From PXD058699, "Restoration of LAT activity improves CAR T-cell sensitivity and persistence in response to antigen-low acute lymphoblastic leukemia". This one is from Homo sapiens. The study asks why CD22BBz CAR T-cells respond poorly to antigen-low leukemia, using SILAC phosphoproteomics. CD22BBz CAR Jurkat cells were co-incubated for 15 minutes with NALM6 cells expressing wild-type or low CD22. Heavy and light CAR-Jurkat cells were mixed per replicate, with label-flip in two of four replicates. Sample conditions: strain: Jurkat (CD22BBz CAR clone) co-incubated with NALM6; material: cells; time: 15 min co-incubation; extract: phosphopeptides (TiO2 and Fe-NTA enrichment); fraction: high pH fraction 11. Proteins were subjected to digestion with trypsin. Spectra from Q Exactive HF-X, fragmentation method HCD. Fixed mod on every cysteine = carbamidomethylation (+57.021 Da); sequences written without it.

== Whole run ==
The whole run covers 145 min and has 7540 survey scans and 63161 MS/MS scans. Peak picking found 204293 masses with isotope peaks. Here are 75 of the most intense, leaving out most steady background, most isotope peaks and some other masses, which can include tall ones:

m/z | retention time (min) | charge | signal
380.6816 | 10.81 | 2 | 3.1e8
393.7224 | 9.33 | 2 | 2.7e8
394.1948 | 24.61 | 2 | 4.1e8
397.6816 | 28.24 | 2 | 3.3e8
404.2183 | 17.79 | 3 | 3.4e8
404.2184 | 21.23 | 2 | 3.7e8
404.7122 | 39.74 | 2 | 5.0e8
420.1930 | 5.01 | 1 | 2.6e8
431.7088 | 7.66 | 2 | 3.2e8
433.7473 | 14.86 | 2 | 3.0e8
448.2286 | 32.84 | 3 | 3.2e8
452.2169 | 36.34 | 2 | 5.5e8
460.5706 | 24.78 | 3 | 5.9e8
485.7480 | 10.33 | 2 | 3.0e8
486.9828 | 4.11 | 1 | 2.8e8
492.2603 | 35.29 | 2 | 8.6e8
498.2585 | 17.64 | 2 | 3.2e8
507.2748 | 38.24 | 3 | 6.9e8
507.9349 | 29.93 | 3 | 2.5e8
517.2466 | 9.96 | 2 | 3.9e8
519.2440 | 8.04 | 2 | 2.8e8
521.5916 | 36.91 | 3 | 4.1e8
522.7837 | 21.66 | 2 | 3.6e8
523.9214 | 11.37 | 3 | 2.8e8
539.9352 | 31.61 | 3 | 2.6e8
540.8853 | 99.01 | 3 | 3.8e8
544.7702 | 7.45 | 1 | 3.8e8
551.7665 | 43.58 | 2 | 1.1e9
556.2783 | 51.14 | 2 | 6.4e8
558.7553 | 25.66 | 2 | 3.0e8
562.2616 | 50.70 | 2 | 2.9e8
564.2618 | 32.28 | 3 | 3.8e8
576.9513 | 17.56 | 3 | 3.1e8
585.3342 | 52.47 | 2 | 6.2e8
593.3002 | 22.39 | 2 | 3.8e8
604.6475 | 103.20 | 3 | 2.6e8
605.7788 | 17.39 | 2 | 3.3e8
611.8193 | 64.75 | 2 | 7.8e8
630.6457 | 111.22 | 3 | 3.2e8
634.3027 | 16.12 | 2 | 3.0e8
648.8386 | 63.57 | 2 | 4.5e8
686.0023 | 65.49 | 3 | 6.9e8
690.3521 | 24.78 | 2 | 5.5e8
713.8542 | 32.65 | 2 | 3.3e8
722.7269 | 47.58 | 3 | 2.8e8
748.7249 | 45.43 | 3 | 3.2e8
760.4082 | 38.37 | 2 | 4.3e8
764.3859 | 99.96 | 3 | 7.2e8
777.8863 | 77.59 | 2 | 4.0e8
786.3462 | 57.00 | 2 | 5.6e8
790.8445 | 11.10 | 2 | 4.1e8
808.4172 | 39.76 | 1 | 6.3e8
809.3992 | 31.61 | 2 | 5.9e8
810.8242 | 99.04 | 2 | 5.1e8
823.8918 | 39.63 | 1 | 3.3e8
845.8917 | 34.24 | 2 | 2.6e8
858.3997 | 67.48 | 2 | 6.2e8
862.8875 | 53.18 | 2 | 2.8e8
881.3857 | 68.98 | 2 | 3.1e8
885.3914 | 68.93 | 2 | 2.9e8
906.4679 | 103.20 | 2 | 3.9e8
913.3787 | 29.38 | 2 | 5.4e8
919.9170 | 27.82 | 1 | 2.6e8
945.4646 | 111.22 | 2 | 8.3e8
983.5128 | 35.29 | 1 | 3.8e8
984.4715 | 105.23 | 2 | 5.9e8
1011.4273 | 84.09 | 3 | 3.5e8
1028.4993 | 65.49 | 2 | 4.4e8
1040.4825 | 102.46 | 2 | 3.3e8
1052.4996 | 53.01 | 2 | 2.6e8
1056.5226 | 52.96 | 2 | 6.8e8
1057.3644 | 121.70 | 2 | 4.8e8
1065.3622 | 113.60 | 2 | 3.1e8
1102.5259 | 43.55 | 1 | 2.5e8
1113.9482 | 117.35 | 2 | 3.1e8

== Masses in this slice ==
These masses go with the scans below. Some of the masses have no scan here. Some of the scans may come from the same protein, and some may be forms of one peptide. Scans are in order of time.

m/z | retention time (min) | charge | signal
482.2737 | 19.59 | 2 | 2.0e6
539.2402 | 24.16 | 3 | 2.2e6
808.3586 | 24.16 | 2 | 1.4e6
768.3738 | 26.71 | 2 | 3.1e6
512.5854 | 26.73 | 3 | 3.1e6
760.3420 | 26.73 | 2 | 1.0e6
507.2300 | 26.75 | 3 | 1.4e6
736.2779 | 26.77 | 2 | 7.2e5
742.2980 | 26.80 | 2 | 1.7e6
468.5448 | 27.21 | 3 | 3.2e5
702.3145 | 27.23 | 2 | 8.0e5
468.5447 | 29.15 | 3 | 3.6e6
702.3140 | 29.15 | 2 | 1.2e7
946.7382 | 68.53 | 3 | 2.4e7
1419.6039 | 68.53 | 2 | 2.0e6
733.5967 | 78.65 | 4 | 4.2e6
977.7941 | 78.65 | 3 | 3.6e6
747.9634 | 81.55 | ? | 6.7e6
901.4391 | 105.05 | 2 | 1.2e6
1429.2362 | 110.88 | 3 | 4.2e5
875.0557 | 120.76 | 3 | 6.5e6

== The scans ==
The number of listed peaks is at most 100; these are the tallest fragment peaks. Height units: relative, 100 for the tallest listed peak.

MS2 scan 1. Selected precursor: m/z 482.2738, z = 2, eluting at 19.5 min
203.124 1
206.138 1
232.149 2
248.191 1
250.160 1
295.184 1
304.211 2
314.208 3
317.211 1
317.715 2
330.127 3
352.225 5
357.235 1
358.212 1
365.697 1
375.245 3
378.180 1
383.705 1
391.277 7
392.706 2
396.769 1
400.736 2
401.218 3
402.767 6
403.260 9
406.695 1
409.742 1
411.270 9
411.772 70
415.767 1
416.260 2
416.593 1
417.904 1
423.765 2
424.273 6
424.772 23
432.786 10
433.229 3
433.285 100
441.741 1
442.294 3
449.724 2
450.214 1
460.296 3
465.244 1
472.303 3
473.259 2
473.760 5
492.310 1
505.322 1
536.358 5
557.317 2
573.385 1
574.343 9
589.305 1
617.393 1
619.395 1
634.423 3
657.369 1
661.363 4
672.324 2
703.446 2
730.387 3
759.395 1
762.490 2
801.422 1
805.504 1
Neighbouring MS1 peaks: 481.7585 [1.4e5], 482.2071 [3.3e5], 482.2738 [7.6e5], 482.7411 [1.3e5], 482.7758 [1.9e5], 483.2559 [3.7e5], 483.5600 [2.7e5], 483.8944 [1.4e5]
Candidate: no peptide assigned

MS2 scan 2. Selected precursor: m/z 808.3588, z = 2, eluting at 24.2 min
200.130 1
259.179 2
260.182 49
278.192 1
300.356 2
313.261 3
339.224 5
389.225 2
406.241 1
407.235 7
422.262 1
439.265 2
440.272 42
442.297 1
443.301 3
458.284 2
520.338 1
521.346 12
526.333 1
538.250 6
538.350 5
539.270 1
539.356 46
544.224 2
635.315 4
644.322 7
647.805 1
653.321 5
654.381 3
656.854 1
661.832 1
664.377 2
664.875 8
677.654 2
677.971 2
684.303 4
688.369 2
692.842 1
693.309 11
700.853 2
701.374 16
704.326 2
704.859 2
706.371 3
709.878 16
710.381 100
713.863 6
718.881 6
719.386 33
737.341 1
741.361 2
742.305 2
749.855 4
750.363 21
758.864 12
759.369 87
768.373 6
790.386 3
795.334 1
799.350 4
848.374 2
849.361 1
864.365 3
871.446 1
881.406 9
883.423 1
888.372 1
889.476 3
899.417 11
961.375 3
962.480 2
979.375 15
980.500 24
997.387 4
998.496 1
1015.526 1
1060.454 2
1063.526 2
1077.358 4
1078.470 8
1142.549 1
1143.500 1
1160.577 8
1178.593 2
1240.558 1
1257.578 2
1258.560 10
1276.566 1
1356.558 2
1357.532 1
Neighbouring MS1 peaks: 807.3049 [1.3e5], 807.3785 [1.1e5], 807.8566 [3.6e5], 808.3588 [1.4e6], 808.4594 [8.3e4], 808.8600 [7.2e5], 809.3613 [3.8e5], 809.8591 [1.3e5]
Candidate: R[Label:13C(6)]PPT[Phospho]PCS[Phospho]DPER[Label:13C(6)]K[Label:2H(4)], 0.99
From: HIRA-interacting protein 3 (HIRIP3, Q9BW71)
Interpreted peaks: 313.261 = y2, 539.356 = y4, 654.381 = y5, 1078.470 = y8, 260.182 = b2, 538.250 = b4, 795.334 = b6, 1077.358 = b8, 521.346 = y4-H2O, 1060.454 = y8-H2O, 1258.560 = y10-H3PO4, 339.224 = b3-H2O, 440.272 = b4-H3PO4, 979.375 = b8-H3PO4, 684.303 = b11-H3PO4²⁺, 759.369 = prec-H3PO4²⁺, 799.350 = prec-H2O²⁺, 389.225 = internal PER[Label:13C(6)]

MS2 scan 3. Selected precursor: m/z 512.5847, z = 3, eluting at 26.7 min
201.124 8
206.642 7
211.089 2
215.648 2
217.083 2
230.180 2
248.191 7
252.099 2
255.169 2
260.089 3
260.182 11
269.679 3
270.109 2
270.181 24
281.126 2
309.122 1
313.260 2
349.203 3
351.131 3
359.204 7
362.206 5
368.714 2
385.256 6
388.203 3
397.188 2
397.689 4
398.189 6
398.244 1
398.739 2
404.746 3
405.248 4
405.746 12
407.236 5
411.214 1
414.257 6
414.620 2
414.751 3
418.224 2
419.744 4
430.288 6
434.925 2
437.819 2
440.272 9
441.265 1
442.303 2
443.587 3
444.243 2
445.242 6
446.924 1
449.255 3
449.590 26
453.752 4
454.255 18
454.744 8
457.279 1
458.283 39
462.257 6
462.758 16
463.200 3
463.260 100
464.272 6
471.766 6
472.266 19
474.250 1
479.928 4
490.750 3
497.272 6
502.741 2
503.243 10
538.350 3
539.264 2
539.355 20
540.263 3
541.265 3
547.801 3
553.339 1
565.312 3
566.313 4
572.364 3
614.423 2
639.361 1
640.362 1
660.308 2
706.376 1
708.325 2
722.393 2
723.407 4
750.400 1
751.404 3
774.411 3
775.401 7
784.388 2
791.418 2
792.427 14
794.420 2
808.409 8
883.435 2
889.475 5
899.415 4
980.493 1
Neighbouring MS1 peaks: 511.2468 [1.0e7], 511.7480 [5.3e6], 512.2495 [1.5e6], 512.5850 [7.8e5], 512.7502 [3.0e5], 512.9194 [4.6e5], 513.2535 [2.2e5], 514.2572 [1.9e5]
Against scan 2, this peptide measures about 79.97 Da lighter. Recurring here: scan 2's b2, y2 and y4. Moved by the same mass: scan 2's b4 to 458.283.
Candidate: R[Label:13C(6)]PPTPCS[Phospho]DPER[Label:13C(6)]K[Label:2H(4)], 0.99
From: HIRA-interacting protein 3 (HIRIP3, Q9BW71)
Interpreted peaks: 313.260 = y2, 442.303 = y3, 539.355 = y4, 270.181 = y4²⁺, 260.182 = b2, 458.283 = b4, 723.407 = y6-H3PO4, 362.206 = y6-H3PO4²⁺, 883.435 = y7-H3PO4, 980.493 = y8-H3PO4, 490.750 = y8-H3PO4²⁺, 440.272 = b4-H2O, 784.388 = b7-H3PO4, 899.415 = b8-H3PO4, 430.288 = a4, 479.928 = prec-H3PO4³⁺

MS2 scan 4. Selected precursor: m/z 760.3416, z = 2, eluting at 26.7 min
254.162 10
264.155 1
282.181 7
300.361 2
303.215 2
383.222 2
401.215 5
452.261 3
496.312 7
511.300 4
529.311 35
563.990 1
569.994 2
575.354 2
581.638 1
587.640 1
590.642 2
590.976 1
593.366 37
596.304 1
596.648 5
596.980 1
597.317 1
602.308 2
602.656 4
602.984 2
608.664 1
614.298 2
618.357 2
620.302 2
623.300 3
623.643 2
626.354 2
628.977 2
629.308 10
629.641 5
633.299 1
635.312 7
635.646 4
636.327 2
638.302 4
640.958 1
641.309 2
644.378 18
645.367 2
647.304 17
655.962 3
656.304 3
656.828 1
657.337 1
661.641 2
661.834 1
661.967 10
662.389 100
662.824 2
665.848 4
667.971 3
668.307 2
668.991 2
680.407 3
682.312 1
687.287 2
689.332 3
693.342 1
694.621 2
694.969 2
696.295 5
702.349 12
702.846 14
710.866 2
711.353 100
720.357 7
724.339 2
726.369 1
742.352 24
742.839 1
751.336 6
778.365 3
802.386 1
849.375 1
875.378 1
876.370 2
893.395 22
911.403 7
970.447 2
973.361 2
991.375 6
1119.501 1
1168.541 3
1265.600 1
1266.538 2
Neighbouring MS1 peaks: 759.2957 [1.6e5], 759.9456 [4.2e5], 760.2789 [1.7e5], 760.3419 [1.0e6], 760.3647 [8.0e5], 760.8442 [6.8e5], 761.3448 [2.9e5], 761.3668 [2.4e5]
Candidate: RPPTPCS[Phospho]DPERK, 0.95
From: HIRA-interacting protein 3 (HIRIP3, Q9BW71)
Interpreted peaks: 303.215 = y2, 529.311 = y4, 254.162 = b2, 452.261 = b4, 991.375 = b8, 687.287 = b11²⁺, 511.300 = y4-H2O, 970.447 = y8-H3PO4, 1168.541 = y10-H3PO4, 1265.600 = y11-H3PO4, 633.299 = y11-H3PO4²⁺, 778.365 = b7-H3PO4, 893.395 = b8-H3PO4, 973.361 = b8-H2O, 1119.501 = b10-H3PO4, 638.302 = b11-H3PO4²⁺, 711.353 = prec-H3PO4²⁺, 751.336 = prec-H2O²⁺

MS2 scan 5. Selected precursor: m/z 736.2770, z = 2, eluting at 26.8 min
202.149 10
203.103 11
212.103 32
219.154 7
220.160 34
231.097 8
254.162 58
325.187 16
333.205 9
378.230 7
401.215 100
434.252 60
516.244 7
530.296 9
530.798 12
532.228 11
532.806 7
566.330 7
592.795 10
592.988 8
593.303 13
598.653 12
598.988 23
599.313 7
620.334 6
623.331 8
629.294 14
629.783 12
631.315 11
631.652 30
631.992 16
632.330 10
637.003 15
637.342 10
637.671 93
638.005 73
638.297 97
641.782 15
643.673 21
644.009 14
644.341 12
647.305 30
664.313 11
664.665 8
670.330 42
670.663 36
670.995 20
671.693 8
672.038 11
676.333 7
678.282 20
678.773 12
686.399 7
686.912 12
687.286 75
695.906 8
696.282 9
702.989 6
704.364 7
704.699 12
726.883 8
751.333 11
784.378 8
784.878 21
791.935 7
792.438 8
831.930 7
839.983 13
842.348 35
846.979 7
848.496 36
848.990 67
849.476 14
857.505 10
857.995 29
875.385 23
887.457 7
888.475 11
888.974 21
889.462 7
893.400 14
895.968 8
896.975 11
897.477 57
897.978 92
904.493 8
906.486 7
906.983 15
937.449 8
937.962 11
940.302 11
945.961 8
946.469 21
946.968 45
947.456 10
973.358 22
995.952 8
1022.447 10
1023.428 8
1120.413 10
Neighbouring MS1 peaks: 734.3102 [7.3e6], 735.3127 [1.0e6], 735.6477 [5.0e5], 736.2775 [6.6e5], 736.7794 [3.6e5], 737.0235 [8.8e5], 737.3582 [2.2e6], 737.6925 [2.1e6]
Candidate: RPPT[Phospho]PCS[Phospho]DPER, 0.90
From: HIRA-interacting protein 3 (HIRIP3, Q9BW71)
Interpreted peaks: 401.215 = y3, 516.244 = y4, 254.162 = b2, 532.228 = b4, 842.348 = y7-H3PO4, 1120.413 = y9-H3PO4, 333.205 = b3-H2O, 434.252 = b4-H3PO4, 973.358 = b8-H3PO4, 687.286 = prec-H3PO4²⁺

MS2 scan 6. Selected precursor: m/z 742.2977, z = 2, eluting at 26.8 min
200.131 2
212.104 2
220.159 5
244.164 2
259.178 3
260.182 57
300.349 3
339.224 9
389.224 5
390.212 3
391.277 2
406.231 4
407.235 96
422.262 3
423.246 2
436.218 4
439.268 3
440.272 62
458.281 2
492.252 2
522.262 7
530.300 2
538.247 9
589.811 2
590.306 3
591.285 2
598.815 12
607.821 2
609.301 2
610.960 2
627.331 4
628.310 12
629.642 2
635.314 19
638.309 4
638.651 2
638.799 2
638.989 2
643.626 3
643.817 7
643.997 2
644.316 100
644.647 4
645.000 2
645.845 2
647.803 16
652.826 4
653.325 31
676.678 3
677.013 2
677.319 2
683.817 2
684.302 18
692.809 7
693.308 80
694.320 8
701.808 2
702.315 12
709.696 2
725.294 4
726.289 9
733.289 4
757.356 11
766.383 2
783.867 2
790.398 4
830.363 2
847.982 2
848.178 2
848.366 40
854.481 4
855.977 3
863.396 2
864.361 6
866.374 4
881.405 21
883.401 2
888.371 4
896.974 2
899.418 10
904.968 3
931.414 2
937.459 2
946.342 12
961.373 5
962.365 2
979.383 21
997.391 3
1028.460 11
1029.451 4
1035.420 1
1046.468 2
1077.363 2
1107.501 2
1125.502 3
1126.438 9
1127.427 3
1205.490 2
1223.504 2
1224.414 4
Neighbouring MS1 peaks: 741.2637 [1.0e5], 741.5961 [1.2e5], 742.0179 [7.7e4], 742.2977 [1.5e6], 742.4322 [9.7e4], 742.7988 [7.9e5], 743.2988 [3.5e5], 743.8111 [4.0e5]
Compared with scan 2, the neutral mass is about 132.12 Da lighter. The peaks in common include scan 2's b2, b4 and b8. Moved by the same mass: that scan's y4 to 407.235 (y3 here), y5 to 522.262 (y4 here), y8 to 946.342 (y7 here).
Candidate: R[Label:13C(6)]PPT[Phospho]PCS[Phospho]DPER[Label:13C(6)], 0.98
From: HIRA-interacting protein 3 (HIRIP3, Q9BW71)
Interpreted peaks: 407.235 = y3, 522.262 = y4, 946.342 = y7, 1224.414 = y9, 260.182 = b2, 538.247 = b4, 1077.363 = b8, 389.224 = y3-H2O, 390.212 = y3-NH3, 591.285 = y5-H3PO4, 848.366 = y7-H3PO4, 1126.438 = y9-H3PO4, 339.224 = b3-H2O, 440.272 = b4-H3PO4, 864.361 = b7-H3PO4, 979.383 = b8-H3PO4, 1205.490 = b10-H3PO4, 693.308 = prec-H3PO4²⁺, 733.289 = prec-H2O²⁺

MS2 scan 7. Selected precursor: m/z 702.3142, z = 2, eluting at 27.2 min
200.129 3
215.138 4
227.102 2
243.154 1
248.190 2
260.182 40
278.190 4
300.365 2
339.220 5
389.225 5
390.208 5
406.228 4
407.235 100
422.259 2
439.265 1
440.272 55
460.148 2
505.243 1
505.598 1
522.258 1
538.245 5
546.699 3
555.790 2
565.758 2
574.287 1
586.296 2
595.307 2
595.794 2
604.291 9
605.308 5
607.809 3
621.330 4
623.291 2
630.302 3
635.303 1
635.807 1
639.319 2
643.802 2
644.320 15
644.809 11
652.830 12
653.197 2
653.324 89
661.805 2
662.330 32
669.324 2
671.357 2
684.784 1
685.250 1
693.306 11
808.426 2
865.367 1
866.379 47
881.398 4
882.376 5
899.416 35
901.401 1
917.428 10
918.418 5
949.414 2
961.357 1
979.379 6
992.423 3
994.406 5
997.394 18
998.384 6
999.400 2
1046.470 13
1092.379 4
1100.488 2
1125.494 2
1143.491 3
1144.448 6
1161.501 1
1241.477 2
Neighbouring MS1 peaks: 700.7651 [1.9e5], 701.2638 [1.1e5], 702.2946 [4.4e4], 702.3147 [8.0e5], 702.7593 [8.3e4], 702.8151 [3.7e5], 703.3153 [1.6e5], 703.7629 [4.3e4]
Against scan 6, the neutral mass is about 79.97 Da lighter. The peaks in common include scan 6's b2, b4, y3 and y4. Shifted by that mass: that scan's b8 to 997.394, y7 to 866.379, y9 to 1144.448.
Candidate: R[Label:13C(6)]PPT[Phospho]PCSDPER[Label:13C(6)], 0.85 or PR[Label:13C(6)]PT[Phospho]PCSDPER[Label:13C(6)], 0.15
From: HIRA-interacting protein 3 (HIRIP3, Q9BW71)
Interpreted peaks (first sequence): 407.235 = y3, 522.258 = y4, 866.379 = y7, 1144.448 = y9, 260.182 = b2, 538.245 = b4, 635.303 = b5, 997.394 = b8, 389.225 = y3-H2O, 390.208 = y3-NH3, 949.414 = y8-H3PO4, 1046.470 = y9-H3PO4, 243.154 = b2-NH3, 440.272 = b4-H3PO4, 899.416 = b8-H3PO4, 979.379 = b8-H2O, 653.324 = prec-H3PO4²⁺, 693.306 = prec-H2O²⁺, 227.102 = internal PE, 460.148 = internal PCSD

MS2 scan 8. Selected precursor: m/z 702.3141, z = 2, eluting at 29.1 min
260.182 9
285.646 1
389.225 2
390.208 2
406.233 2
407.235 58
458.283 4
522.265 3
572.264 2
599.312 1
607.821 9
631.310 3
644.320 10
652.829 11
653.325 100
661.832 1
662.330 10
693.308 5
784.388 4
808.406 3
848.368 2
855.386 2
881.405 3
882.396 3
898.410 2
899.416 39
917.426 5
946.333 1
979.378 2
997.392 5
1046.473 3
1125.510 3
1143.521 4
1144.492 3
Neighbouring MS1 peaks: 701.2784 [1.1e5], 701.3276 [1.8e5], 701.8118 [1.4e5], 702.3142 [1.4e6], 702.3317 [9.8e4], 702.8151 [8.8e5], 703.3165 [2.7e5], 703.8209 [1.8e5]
The same precursor as scan 7, but 2 min later. A modification may sit on another residue here, which would move the fragments between the two sites. Recurring here: that scan's b2, b8, y3 and y4.
Candidate: R[Label:13C(6)]PPTPCS[Phospho]DPER[Label:13C(6)], 0.98
From: HIRA-interacting protein 3 (HIRIP3, Q9BW71)
Interpreted peaks: 407.235 = y3, 522.265 = y4, 260.182 = b2, 458.283 = b4, 997.392 = b8, 389.225 = y3-H2O, 390.208 = y3-NH3, 848.368 = y7-H3PO4, 1046.473 = y9-H3PO4, 1143.521 = y10-H3PO4, 572.264 = y10-H3PO4²⁺, 784.388 = b7-H3PO4, 899.416 = b8-H3PO4, 979.378 = b8-H2O, 1125.510 = b10-H3PO4, 653.325 = prec-H3PO4²⁺, 693.308 = prec-H2O²⁺

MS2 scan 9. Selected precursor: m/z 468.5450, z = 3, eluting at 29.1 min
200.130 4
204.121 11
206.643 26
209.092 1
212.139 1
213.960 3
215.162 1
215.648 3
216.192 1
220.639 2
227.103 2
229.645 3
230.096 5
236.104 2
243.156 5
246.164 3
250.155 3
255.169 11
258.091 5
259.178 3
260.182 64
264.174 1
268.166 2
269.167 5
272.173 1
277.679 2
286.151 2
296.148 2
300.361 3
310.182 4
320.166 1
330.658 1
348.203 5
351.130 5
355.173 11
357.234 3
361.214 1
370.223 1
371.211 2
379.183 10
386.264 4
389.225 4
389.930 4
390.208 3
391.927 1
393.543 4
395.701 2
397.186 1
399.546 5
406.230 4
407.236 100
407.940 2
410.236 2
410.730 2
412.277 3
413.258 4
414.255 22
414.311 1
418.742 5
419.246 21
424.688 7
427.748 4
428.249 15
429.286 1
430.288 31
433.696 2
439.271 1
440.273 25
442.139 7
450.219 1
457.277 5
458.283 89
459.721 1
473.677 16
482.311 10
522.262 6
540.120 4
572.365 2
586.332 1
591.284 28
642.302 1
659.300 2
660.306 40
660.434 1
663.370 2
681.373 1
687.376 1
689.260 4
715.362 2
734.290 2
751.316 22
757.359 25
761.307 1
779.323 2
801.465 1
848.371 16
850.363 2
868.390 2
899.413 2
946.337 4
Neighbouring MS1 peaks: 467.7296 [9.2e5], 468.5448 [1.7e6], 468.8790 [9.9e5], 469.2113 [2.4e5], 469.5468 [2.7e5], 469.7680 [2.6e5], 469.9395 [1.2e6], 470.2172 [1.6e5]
Same neutral mass as scan 8, in a different charge state and at about the same time. The peaks in common include scan 8's b2, b4, y3 and y4.
Candidate: R[Label:13C(6)]PPTPCS[Phospho]DPER[Label:13C(6)], 0.99
From: HIRA-interacting protein 3 (HIRIP3, Q9BW71)
Interpreted peaks: 310.182 = y2, 407.236 = y3, 204.121 = y3²⁺, 522.262 = y4, 689.260 = y5, 946.337 = y7, 473.677 = y7²⁺, 260.182 = b2, 357.234 = b3, 458.283 = b4, 229.645 = b4²⁺, 715.362 = b6, 389.225 = y3-H2O, 390.208 = y3-NH3, 591.284 = y5-H3PO4, 296.148 = y5-H3PO4²⁺, 751.316 = y6-H3PO4, 848.371 = y7-H3PO4, 424.688 = y7-H3PO4²⁺, 243.156 = b2-NH3, 440.273 = b4-H2O, 220.639 = b4-H2O²⁺, 269.167 = b5-H2O²⁺, 899.413 = b8-H3PO4, 430.288 = a4, 687.376 = a6, 209.092 = internal PE-H2O, 227.103 = internal PE, 230.096 = internal PC-CO, 258.091 = internal PC, 540.120 = internal PCS[Phospho]D

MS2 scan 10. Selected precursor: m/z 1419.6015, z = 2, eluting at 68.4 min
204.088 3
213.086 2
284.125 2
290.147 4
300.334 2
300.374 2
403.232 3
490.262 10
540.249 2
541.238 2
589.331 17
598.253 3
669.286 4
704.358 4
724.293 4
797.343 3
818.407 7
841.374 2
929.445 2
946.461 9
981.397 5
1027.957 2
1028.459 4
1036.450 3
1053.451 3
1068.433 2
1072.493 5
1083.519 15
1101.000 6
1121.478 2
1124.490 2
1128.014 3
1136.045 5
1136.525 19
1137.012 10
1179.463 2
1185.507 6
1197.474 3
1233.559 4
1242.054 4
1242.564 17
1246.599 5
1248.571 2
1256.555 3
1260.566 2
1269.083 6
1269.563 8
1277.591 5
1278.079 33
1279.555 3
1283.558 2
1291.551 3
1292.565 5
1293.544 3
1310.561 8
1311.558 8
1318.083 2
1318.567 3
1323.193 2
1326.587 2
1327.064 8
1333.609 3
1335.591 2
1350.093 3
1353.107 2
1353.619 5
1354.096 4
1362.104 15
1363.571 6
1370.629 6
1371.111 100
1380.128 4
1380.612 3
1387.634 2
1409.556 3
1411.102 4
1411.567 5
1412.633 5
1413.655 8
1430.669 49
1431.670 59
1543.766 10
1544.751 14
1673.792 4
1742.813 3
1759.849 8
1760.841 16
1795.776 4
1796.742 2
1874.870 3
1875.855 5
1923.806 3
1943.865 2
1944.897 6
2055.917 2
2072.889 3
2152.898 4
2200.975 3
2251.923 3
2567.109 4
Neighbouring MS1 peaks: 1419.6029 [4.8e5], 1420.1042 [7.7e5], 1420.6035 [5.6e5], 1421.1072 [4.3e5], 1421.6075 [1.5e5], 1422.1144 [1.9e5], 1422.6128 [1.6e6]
Candidate: ADAPDAGAQS[Phospho]DSELPSYHQNDVSLDR, 0.98
From: Golgi-specific brefeldin A-resistance guanine nucleotide exchange factor 1 (GBF1, Q92538)
Interpreted peaks: 290.147 = y2, 403.232 = y3, 490.262 = y4, 589.331 = y5, 704.358 = y6, 818.407 = y7, 946.461 = y8, 1083.519 = y9, 1246.599 = y10, 1333.609 = y11, 1430.669 = y12, 1543.766 = y13, 1759.849 = y15, 1874.870 = y16, 1326.587 = y24²⁺, 598.253 = b7, 669.286 = b8, 797.343 = b9, 929.445 = y8-NH3, 1413.655 = y12-NH3, 1742.813 = y15-NH3, 1943.865 = y17-H3PO4, 2152.898 = y18-NH3, 1242.054 = y23-H3PO4²⁺, 1277.591 = y24-H3PO4²⁺, 981.397 = b11-H3PO4, 1068.433 = b12-H3PO4, 1197.474 = b13-H3PO4, 1310.561 = b14-H3PO4, 1283.558 = b25-H3PO4²⁺, 1370.629 = prec-H3PO4²⁺, 1411.102 = prec-NH3²⁺, 284.125 = internal DAP, 1311.558 = b14-H3PO4+i, 1431.670 = y12+i, 1760.841 = y15+i

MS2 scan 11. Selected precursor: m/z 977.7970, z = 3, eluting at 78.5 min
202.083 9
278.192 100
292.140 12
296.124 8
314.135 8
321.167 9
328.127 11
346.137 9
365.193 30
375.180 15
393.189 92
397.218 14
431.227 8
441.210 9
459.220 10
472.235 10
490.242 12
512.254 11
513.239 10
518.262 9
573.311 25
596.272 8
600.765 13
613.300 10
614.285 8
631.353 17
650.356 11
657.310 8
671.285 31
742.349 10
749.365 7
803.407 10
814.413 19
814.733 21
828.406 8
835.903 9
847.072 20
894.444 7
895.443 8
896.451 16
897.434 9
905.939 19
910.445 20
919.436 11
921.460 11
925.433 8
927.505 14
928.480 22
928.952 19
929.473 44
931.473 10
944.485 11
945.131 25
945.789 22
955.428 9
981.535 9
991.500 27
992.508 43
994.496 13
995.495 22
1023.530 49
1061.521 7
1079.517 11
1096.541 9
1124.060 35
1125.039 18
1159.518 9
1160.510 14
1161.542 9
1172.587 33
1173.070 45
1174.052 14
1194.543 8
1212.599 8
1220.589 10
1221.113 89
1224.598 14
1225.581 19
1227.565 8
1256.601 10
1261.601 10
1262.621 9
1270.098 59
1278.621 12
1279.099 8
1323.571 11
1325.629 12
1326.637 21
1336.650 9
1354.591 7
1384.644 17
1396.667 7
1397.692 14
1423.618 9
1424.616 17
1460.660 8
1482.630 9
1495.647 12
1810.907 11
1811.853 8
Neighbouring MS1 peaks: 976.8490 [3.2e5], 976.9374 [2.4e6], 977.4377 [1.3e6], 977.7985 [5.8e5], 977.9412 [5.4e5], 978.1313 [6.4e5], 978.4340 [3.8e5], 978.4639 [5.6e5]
Candidate: TPGHPPPPEIPSELGACDFEK[Label:2H(4)]PES[Phospho]PR[Label:13C(6)], 0.99
From: Golgi-specific brefeldin A-resistance guanine nucleotide exchange factor 1 (GBF1, Q92538)
Interpreted peaks: 278.192 = y2, 671.285 = y5, 803.407 = y6, 1079.517 = y8, 1194.543 = y9, 1354.591 = y10, 1482.630 = y12, 1270.098 = y22²⁺, 393.189 = b4, 490.242 = b5, 910.445 = b9, 1023.530 = b10, 1336.650 = b13, 573.311 = y5-H3PO4, 981.535 = y8-H3PO4, 1061.521 = y8-H2O, 1256.601 = y10-H3PO4, 1384.644 = y12-H3PO4, 905.939 = y16-H3PO4²⁺, 1124.060 = y20-H3PO4²⁺, 1172.587 = y21-H3PO4²⁺, 1221.113 = y22-H3PO4²⁺, 375.180 = b4-H2O, 472.235 = b5-H2O, 1278.621 = b24-H3PO4²⁺, 365.193 = a4, 945.131 = prec-H3PO4³⁺, 292.140 = internal PGH, 296.124 = internal PSE-H2O, 314.135 = internal PSE, 518.262 = internal PPPPE

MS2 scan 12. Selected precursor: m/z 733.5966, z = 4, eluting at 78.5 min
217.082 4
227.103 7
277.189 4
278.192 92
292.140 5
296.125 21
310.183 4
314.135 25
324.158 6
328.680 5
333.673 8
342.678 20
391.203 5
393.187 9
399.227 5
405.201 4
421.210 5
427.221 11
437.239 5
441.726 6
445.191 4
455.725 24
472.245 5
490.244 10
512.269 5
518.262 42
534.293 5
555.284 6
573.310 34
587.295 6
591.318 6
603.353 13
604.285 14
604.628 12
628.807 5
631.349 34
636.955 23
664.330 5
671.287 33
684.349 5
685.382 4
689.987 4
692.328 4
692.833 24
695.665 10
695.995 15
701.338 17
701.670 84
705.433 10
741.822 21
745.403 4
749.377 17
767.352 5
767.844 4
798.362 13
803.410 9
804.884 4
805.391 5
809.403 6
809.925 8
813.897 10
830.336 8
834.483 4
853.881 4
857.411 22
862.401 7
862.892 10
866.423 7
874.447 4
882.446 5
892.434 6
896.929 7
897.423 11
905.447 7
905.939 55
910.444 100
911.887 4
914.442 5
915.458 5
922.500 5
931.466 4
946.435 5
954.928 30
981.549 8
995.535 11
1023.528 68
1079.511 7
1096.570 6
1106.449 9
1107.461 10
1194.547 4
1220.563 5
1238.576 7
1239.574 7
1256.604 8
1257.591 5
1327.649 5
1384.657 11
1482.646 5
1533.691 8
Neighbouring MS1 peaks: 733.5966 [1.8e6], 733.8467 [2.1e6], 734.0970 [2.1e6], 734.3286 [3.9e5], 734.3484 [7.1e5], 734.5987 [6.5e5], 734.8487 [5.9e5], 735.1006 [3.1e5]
The same neutral mass as scan 11, at another charge and at about the same time. Recurring here: that scan's b9, b10, y2, y5, y6, y8, y9 and y12.
Candidate: TPGHPPPPEIPSELGACDFEK[Label:2H(4)]PES[Phospho]PR[Label:13C(6)], 0.99
From: Golgi-specific brefeldin A-resistance guanine nucleotide exchange factor 1 (GBF1, Q92538)
Interpreted peaks: 278.192 = y2, 445.191 = y3, 671.287 = y5, 803.410 = y6, 1079.511 = y8, 1194.547 = y9, 1482.646 = y12, 741.822 = y12²⁺, 798.362 = y13²⁺, 862.892 = y14²⁺, 954.928 = y16²⁺, 636.955 = y16³⁺, 393.187 = b4, 490.244 = b5, 587.295 = b6, 684.349 = b7, 342.678 = b7²⁺, 391.203 = b8²⁺, 910.444 = b9, 455.725 = b9²⁺, 1023.528 = b10, 512.269 = b10²⁺, 573.310 = y5-H3PO4, 705.433 = y6-H3PO4, 914.442 = y7-H2O, 981.549 = y8-H3PO4, 1096.570 = y9-H3PO4, 1256.604 = y10-H3PO4, 628.807 = y10-H3PO4²⁺, 1327.649 = y11-H3PO4, 1384.657 = y12-H3PO4, 692.833 = y12-H3PO4²⁺, 749.377 = y13-H3PO4²⁺, 813.897 = y14-H3PO4²⁺, 853.881 = y14-H2O²⁺, 857.411 = y15-H3PO4²⁺, 905.939 = y16-H3PO4²⁺, 333.673 = b7-H2O²⁺, 892.434 = b9-H2O, 882.446 = a9, 995.535 = a10, 217.082 = internal SE, 227.103 = internal PE, 292.140 = internal PGH, 296.125 = internal PSE-H2O, 314.135 = internal PSE, 324.158 = internal PPE, 421.210 = internal PPPE, 427.221 = internal EIPS, 437.239 = internal PPEI, 518.262 = internal PPPPE, 534.293 = internal PPPEI, 631.349 = internal PPPPEI

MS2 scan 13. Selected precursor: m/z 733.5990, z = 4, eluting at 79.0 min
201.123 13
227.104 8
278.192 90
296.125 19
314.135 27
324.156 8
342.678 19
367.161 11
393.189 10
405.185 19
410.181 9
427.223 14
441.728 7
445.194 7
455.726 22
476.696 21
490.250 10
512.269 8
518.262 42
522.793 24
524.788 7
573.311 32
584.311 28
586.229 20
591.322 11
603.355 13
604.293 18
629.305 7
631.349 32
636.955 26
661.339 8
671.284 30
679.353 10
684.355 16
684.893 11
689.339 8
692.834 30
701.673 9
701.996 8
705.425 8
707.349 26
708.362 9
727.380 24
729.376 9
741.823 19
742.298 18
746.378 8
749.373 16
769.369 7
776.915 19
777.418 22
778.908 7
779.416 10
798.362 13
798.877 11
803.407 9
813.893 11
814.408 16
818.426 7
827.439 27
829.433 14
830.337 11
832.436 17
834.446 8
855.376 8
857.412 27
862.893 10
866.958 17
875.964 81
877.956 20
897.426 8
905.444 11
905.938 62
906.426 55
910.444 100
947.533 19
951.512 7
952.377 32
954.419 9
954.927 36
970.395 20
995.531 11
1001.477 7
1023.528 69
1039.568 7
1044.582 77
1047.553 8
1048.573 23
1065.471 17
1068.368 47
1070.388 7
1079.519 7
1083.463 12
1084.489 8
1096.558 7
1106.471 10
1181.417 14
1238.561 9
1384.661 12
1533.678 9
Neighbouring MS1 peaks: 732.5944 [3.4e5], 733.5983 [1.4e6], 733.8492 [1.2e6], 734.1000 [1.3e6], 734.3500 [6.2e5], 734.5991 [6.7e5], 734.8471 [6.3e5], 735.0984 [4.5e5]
Same neutral mass as scan 11, at another charge and at about the same time. Recurring here: that scan's b4, b9, b10, y2, y5, y6 and y8.
Candidate: TPGHPPPPEIPSELGACDFEK[Label:2H(4)]PES[Phospho]PR[Label:13C(6)], 0.99
From: Golgi-specific brefeldin A-resistance guanine nucleotide exchange factor 1 (GBF1, Q92538)
Interpreted peaks: 278.192 = y2, 445.194 = y3, 671.284 = y5, 803.407 = y6, 1079.519 = y8, 741.823 = y12²⁺, 798.362 = y13²⁺, 862.893 = y14²⁺, 954.927 = y16²⁺, 636.955 = y16³⁺, 393.189 = b4, 684.355 = b7, 342.678 = b7²⁺, 910.444 = b9, 455.726 = b9²⁺, 1023.528 = b10, 512.269 = b10²⁺, 573.311 = y5-H3PO4, 705.425 = y6-H3PO4, 1384.661 = y12-H3PO4, 692.834 = y12-H3PO4²⁺, 749.373 = y13-H3PO4²⁺, 813.893 = y14-H3PO4²⁺, 857.412 = y15-H3PO4²⁺, 905.938 = y16-H3PO4²⁺, 995.531 = a10, 296.125 = internal PSE-H2O, 314.135 = internal PSE, 324.156 = internal PPE, 427.223 = internal EIPS, 518.262 = internal PPPPE, 631.349 = internal PPPPEI

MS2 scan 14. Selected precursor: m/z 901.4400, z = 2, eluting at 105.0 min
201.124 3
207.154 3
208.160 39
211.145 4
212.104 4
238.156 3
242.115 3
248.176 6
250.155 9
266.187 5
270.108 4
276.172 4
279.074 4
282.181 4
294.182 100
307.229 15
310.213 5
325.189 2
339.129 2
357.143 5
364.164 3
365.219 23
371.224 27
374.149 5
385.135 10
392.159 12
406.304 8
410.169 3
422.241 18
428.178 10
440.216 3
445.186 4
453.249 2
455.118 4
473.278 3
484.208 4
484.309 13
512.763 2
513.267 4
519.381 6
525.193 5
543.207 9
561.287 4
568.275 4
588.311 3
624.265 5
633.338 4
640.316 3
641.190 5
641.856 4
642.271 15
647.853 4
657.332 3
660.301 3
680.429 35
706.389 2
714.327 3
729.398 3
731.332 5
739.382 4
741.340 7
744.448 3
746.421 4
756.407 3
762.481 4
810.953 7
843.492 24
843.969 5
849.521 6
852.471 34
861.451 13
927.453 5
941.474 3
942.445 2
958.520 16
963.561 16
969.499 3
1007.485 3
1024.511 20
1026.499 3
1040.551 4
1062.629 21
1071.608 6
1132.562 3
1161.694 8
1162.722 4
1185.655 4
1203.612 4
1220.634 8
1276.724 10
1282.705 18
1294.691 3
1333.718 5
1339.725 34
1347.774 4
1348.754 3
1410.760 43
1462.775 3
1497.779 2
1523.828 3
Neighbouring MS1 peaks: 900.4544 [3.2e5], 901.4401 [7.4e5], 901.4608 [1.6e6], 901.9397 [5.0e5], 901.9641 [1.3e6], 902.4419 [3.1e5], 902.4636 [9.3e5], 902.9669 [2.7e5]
Candidate: S[Phospho]ATDADVVNSGWLVVGK[Label:2H(4)], 0.90 or SAT[Phospho]DADVVNSGWLVVGK[Label:2H(4)], 0.05
From: Golgi-specific brefeldin A-resistance guanine nucleotide exchange factor 1 (GBF1, Q92538)
Interpreted peaks (first sequence): 208.160 = y2, 307.229 = y3, 406.304 = y4, 519.381 = y5, 762.481 = y7, 849.521 = y8, 963.561 = y9, 1062.629 = y10, 1161.694 = y11, 1276.724 = y12, 1347.774 = y13, 1462.775 = y14, 455.118 = b4, 641.190 = b6, 473.278 = y9-H2O²⁺, 242.115 = b3-H3PO4, 357.143 = b4-H3PO4, 428.178 = b5-H3PO4, 543.207 = b6-H3PO4, 642.271 = b7-H3PO4, 741.340 = b8-H3PO4, 445.186 = internal NSGW

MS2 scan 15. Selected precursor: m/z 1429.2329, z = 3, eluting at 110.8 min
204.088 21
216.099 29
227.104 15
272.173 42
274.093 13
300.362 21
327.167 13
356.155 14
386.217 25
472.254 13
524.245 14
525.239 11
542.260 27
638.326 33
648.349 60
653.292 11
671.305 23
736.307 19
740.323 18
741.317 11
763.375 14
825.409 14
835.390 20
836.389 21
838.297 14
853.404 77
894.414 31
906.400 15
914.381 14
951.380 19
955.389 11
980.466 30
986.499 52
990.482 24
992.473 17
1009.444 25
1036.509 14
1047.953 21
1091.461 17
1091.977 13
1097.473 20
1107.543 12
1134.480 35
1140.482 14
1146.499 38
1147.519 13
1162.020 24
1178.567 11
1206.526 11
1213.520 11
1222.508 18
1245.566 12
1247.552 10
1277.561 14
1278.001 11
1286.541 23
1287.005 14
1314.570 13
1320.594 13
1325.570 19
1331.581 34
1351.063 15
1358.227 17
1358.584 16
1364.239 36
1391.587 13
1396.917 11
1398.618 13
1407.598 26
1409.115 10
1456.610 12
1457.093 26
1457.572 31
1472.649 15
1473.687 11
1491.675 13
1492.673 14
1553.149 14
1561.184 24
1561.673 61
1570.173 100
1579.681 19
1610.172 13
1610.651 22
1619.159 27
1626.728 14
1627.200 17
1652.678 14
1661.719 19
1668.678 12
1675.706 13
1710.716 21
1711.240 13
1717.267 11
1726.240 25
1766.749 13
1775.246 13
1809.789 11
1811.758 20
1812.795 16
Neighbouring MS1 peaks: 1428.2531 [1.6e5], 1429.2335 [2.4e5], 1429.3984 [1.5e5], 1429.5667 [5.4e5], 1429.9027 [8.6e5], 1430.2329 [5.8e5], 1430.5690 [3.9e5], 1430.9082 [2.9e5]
Candidate: SQS[Phospho]ASVES[Phospho]IPEVLEECTSPADHSDS[Phospho]ASVHDMDYVNPR, 0.20 or SQS[Phospho]ASVES[Phospho]IPEVLEECTSPADHSDSAS[Phospho]VHDMDYVNPR, 0.20 or SQSAS[Phospho]VES[Phospho]IPEVLEECTSPADHSDS[Phospho]ASVHDMDYVNPR, 0.15 or SQSAS[Phospho]VES[Phospho]IPEVLEECTSPADHSDSAS[Phospho]VHDMDYVNPR, 0.15
From: Golgi-specific brefeldin A-resistance guanine nucleotide exchange factor 1 (GBF1, Q92538), if the peptide is right
Interpreted peaks (first sequence): 272.173 = y2, 386.217 = y3, 648.349 = y5, 763.375 = y6, 894.414 = y7, 1009.444 = y8, 1146.499 = y9, 1245.566 = y10, 955.389 = y16²⁺, 1619.159 = y28²⁺, 1675.706 = y29²⁺, 216.099 = b2, 1472.649 = y13-H3PO4, 1811.758 = y16-H3PO4, 906.400 = y16-H3PO4²⁺, 1047.953 = y19-H3PO4²⁺, 1091.461 = y20-H3PO4²⁺, 1286.541 = y23-H3PO4²⁺, 1351.063 = y24-H3PO4²⁺, 1407.598 = y25-H3PO4²⁺, 1570.173 = y28-H3PO4²⁺, 1610.172 = y28-H2O²⁺, 1610.651 = y28-NH3²⁺, 1626.728 = y29-H3PO4²⁺, 356.155 = b4-H3PO4, 542.260 = b6-H3PO4, 671.305 = b7-H3PO4, 838.297 = b8-H3PO4, 951.380 = b9-H3PO4

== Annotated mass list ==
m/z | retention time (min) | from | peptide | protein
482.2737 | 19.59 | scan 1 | no label | -
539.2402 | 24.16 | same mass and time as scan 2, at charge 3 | R[Label:13C(6)]PPT[Phospho]PCS[Phospho]DPER[Label:13C(6)]K[Label:2H(4)] | HIRIP3
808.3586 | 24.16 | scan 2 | R[Label:13C(6)]PPT[Phospho]PCS[Phospho]DPER[Label:13C(6)]K[Label:2H(4)] | HIRIP3
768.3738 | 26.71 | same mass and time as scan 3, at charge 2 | R[Label:13C(6)]PPTPCS[Phospho]DPER[Label:13C(6)]K[Label:2H(4)] | HIRIP3
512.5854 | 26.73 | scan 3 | R[Label:13C(6)]PPTPCS[Phospho]DPER[Label:13C(6)]K[Label:2H(4)] | HIRIP3
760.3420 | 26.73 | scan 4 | RPPTPCS[Phospho]DPERK | HIRIP3
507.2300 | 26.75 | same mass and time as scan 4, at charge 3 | RPPTPCS[Phospho]DPERK | HIRIP3
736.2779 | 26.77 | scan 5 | RPPT[Phospho]PCS[Phospho]DPER | HIRIP3
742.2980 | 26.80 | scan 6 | R[Label:13C(6)]PPT[Phospho]PCS[Phospho]DPER[Label:13C(6)] | HIRIP3
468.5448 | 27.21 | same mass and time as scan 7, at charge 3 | R[Label:13C(6)]PPT[Phospho]PCSDPER[Label:13C(6)] | HIRIP3
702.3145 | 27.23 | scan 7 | R[Label:13C(6)]PPT[Phospho]PCSDPER[Label:13C(6)] | HIRIP3
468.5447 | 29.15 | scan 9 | R[Label:13C(6)]PPTPCS[Phospho]DPER[Label:13C(6)] | HIRIP3
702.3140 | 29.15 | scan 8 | R[Label:13C(6)]PPTPCS[Phospho]DPER[Label:13C(6)] | HIRIP3
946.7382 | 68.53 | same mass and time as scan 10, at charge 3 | ADAPDAGAQS[Phospho]DSELPSYHQNDVSLDR | GBF1
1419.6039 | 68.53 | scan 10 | ADAPDAGAQS[Phospho]DSELPSYHQNDVSLDR | GBF1
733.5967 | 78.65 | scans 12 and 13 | TPGHPPPPEIPSELGACDFEK[Label:2H(4)]PES[Phospho]PR[Label:13C(6)] | GBF1
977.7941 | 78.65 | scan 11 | TPGHPPPPEIPSELGACDFEK[Label:2H(4)]PES[Phospho]PR[Label:13C(6)] | GBF1
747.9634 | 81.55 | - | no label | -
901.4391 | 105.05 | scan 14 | S[Phospho]ATDADVVNSGWLVVGK[Label:2H(4)] (site uncertain) | GBF1
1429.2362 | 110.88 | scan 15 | SQS[Phospho]ASVES[Phospho]IPEVLEECTSPADHSDS[Phospho]ASVHDMDYVNPR (only a guess) | GBF1, if the peptide is right
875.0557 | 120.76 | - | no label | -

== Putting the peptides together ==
- Scans 2, 3, 4, 5, 6, 7, 8 and 9: 2 peptides of HIRA-interacting protein 3 (HIRIP3, Q9BW71). These scans cover residues 81-92 of its 556 residues.
- Scans 10, 11, 12, 13 and 14: 3 peptides of Golgi-specific brefeldin A-resistance guanine nucleotide exchange factor 1 (GBF1, Q92538). These scans cover residues 1290-1315, 1336-1352 and 1751-1776 of its 1860 residues. Scan 15 may belong here too.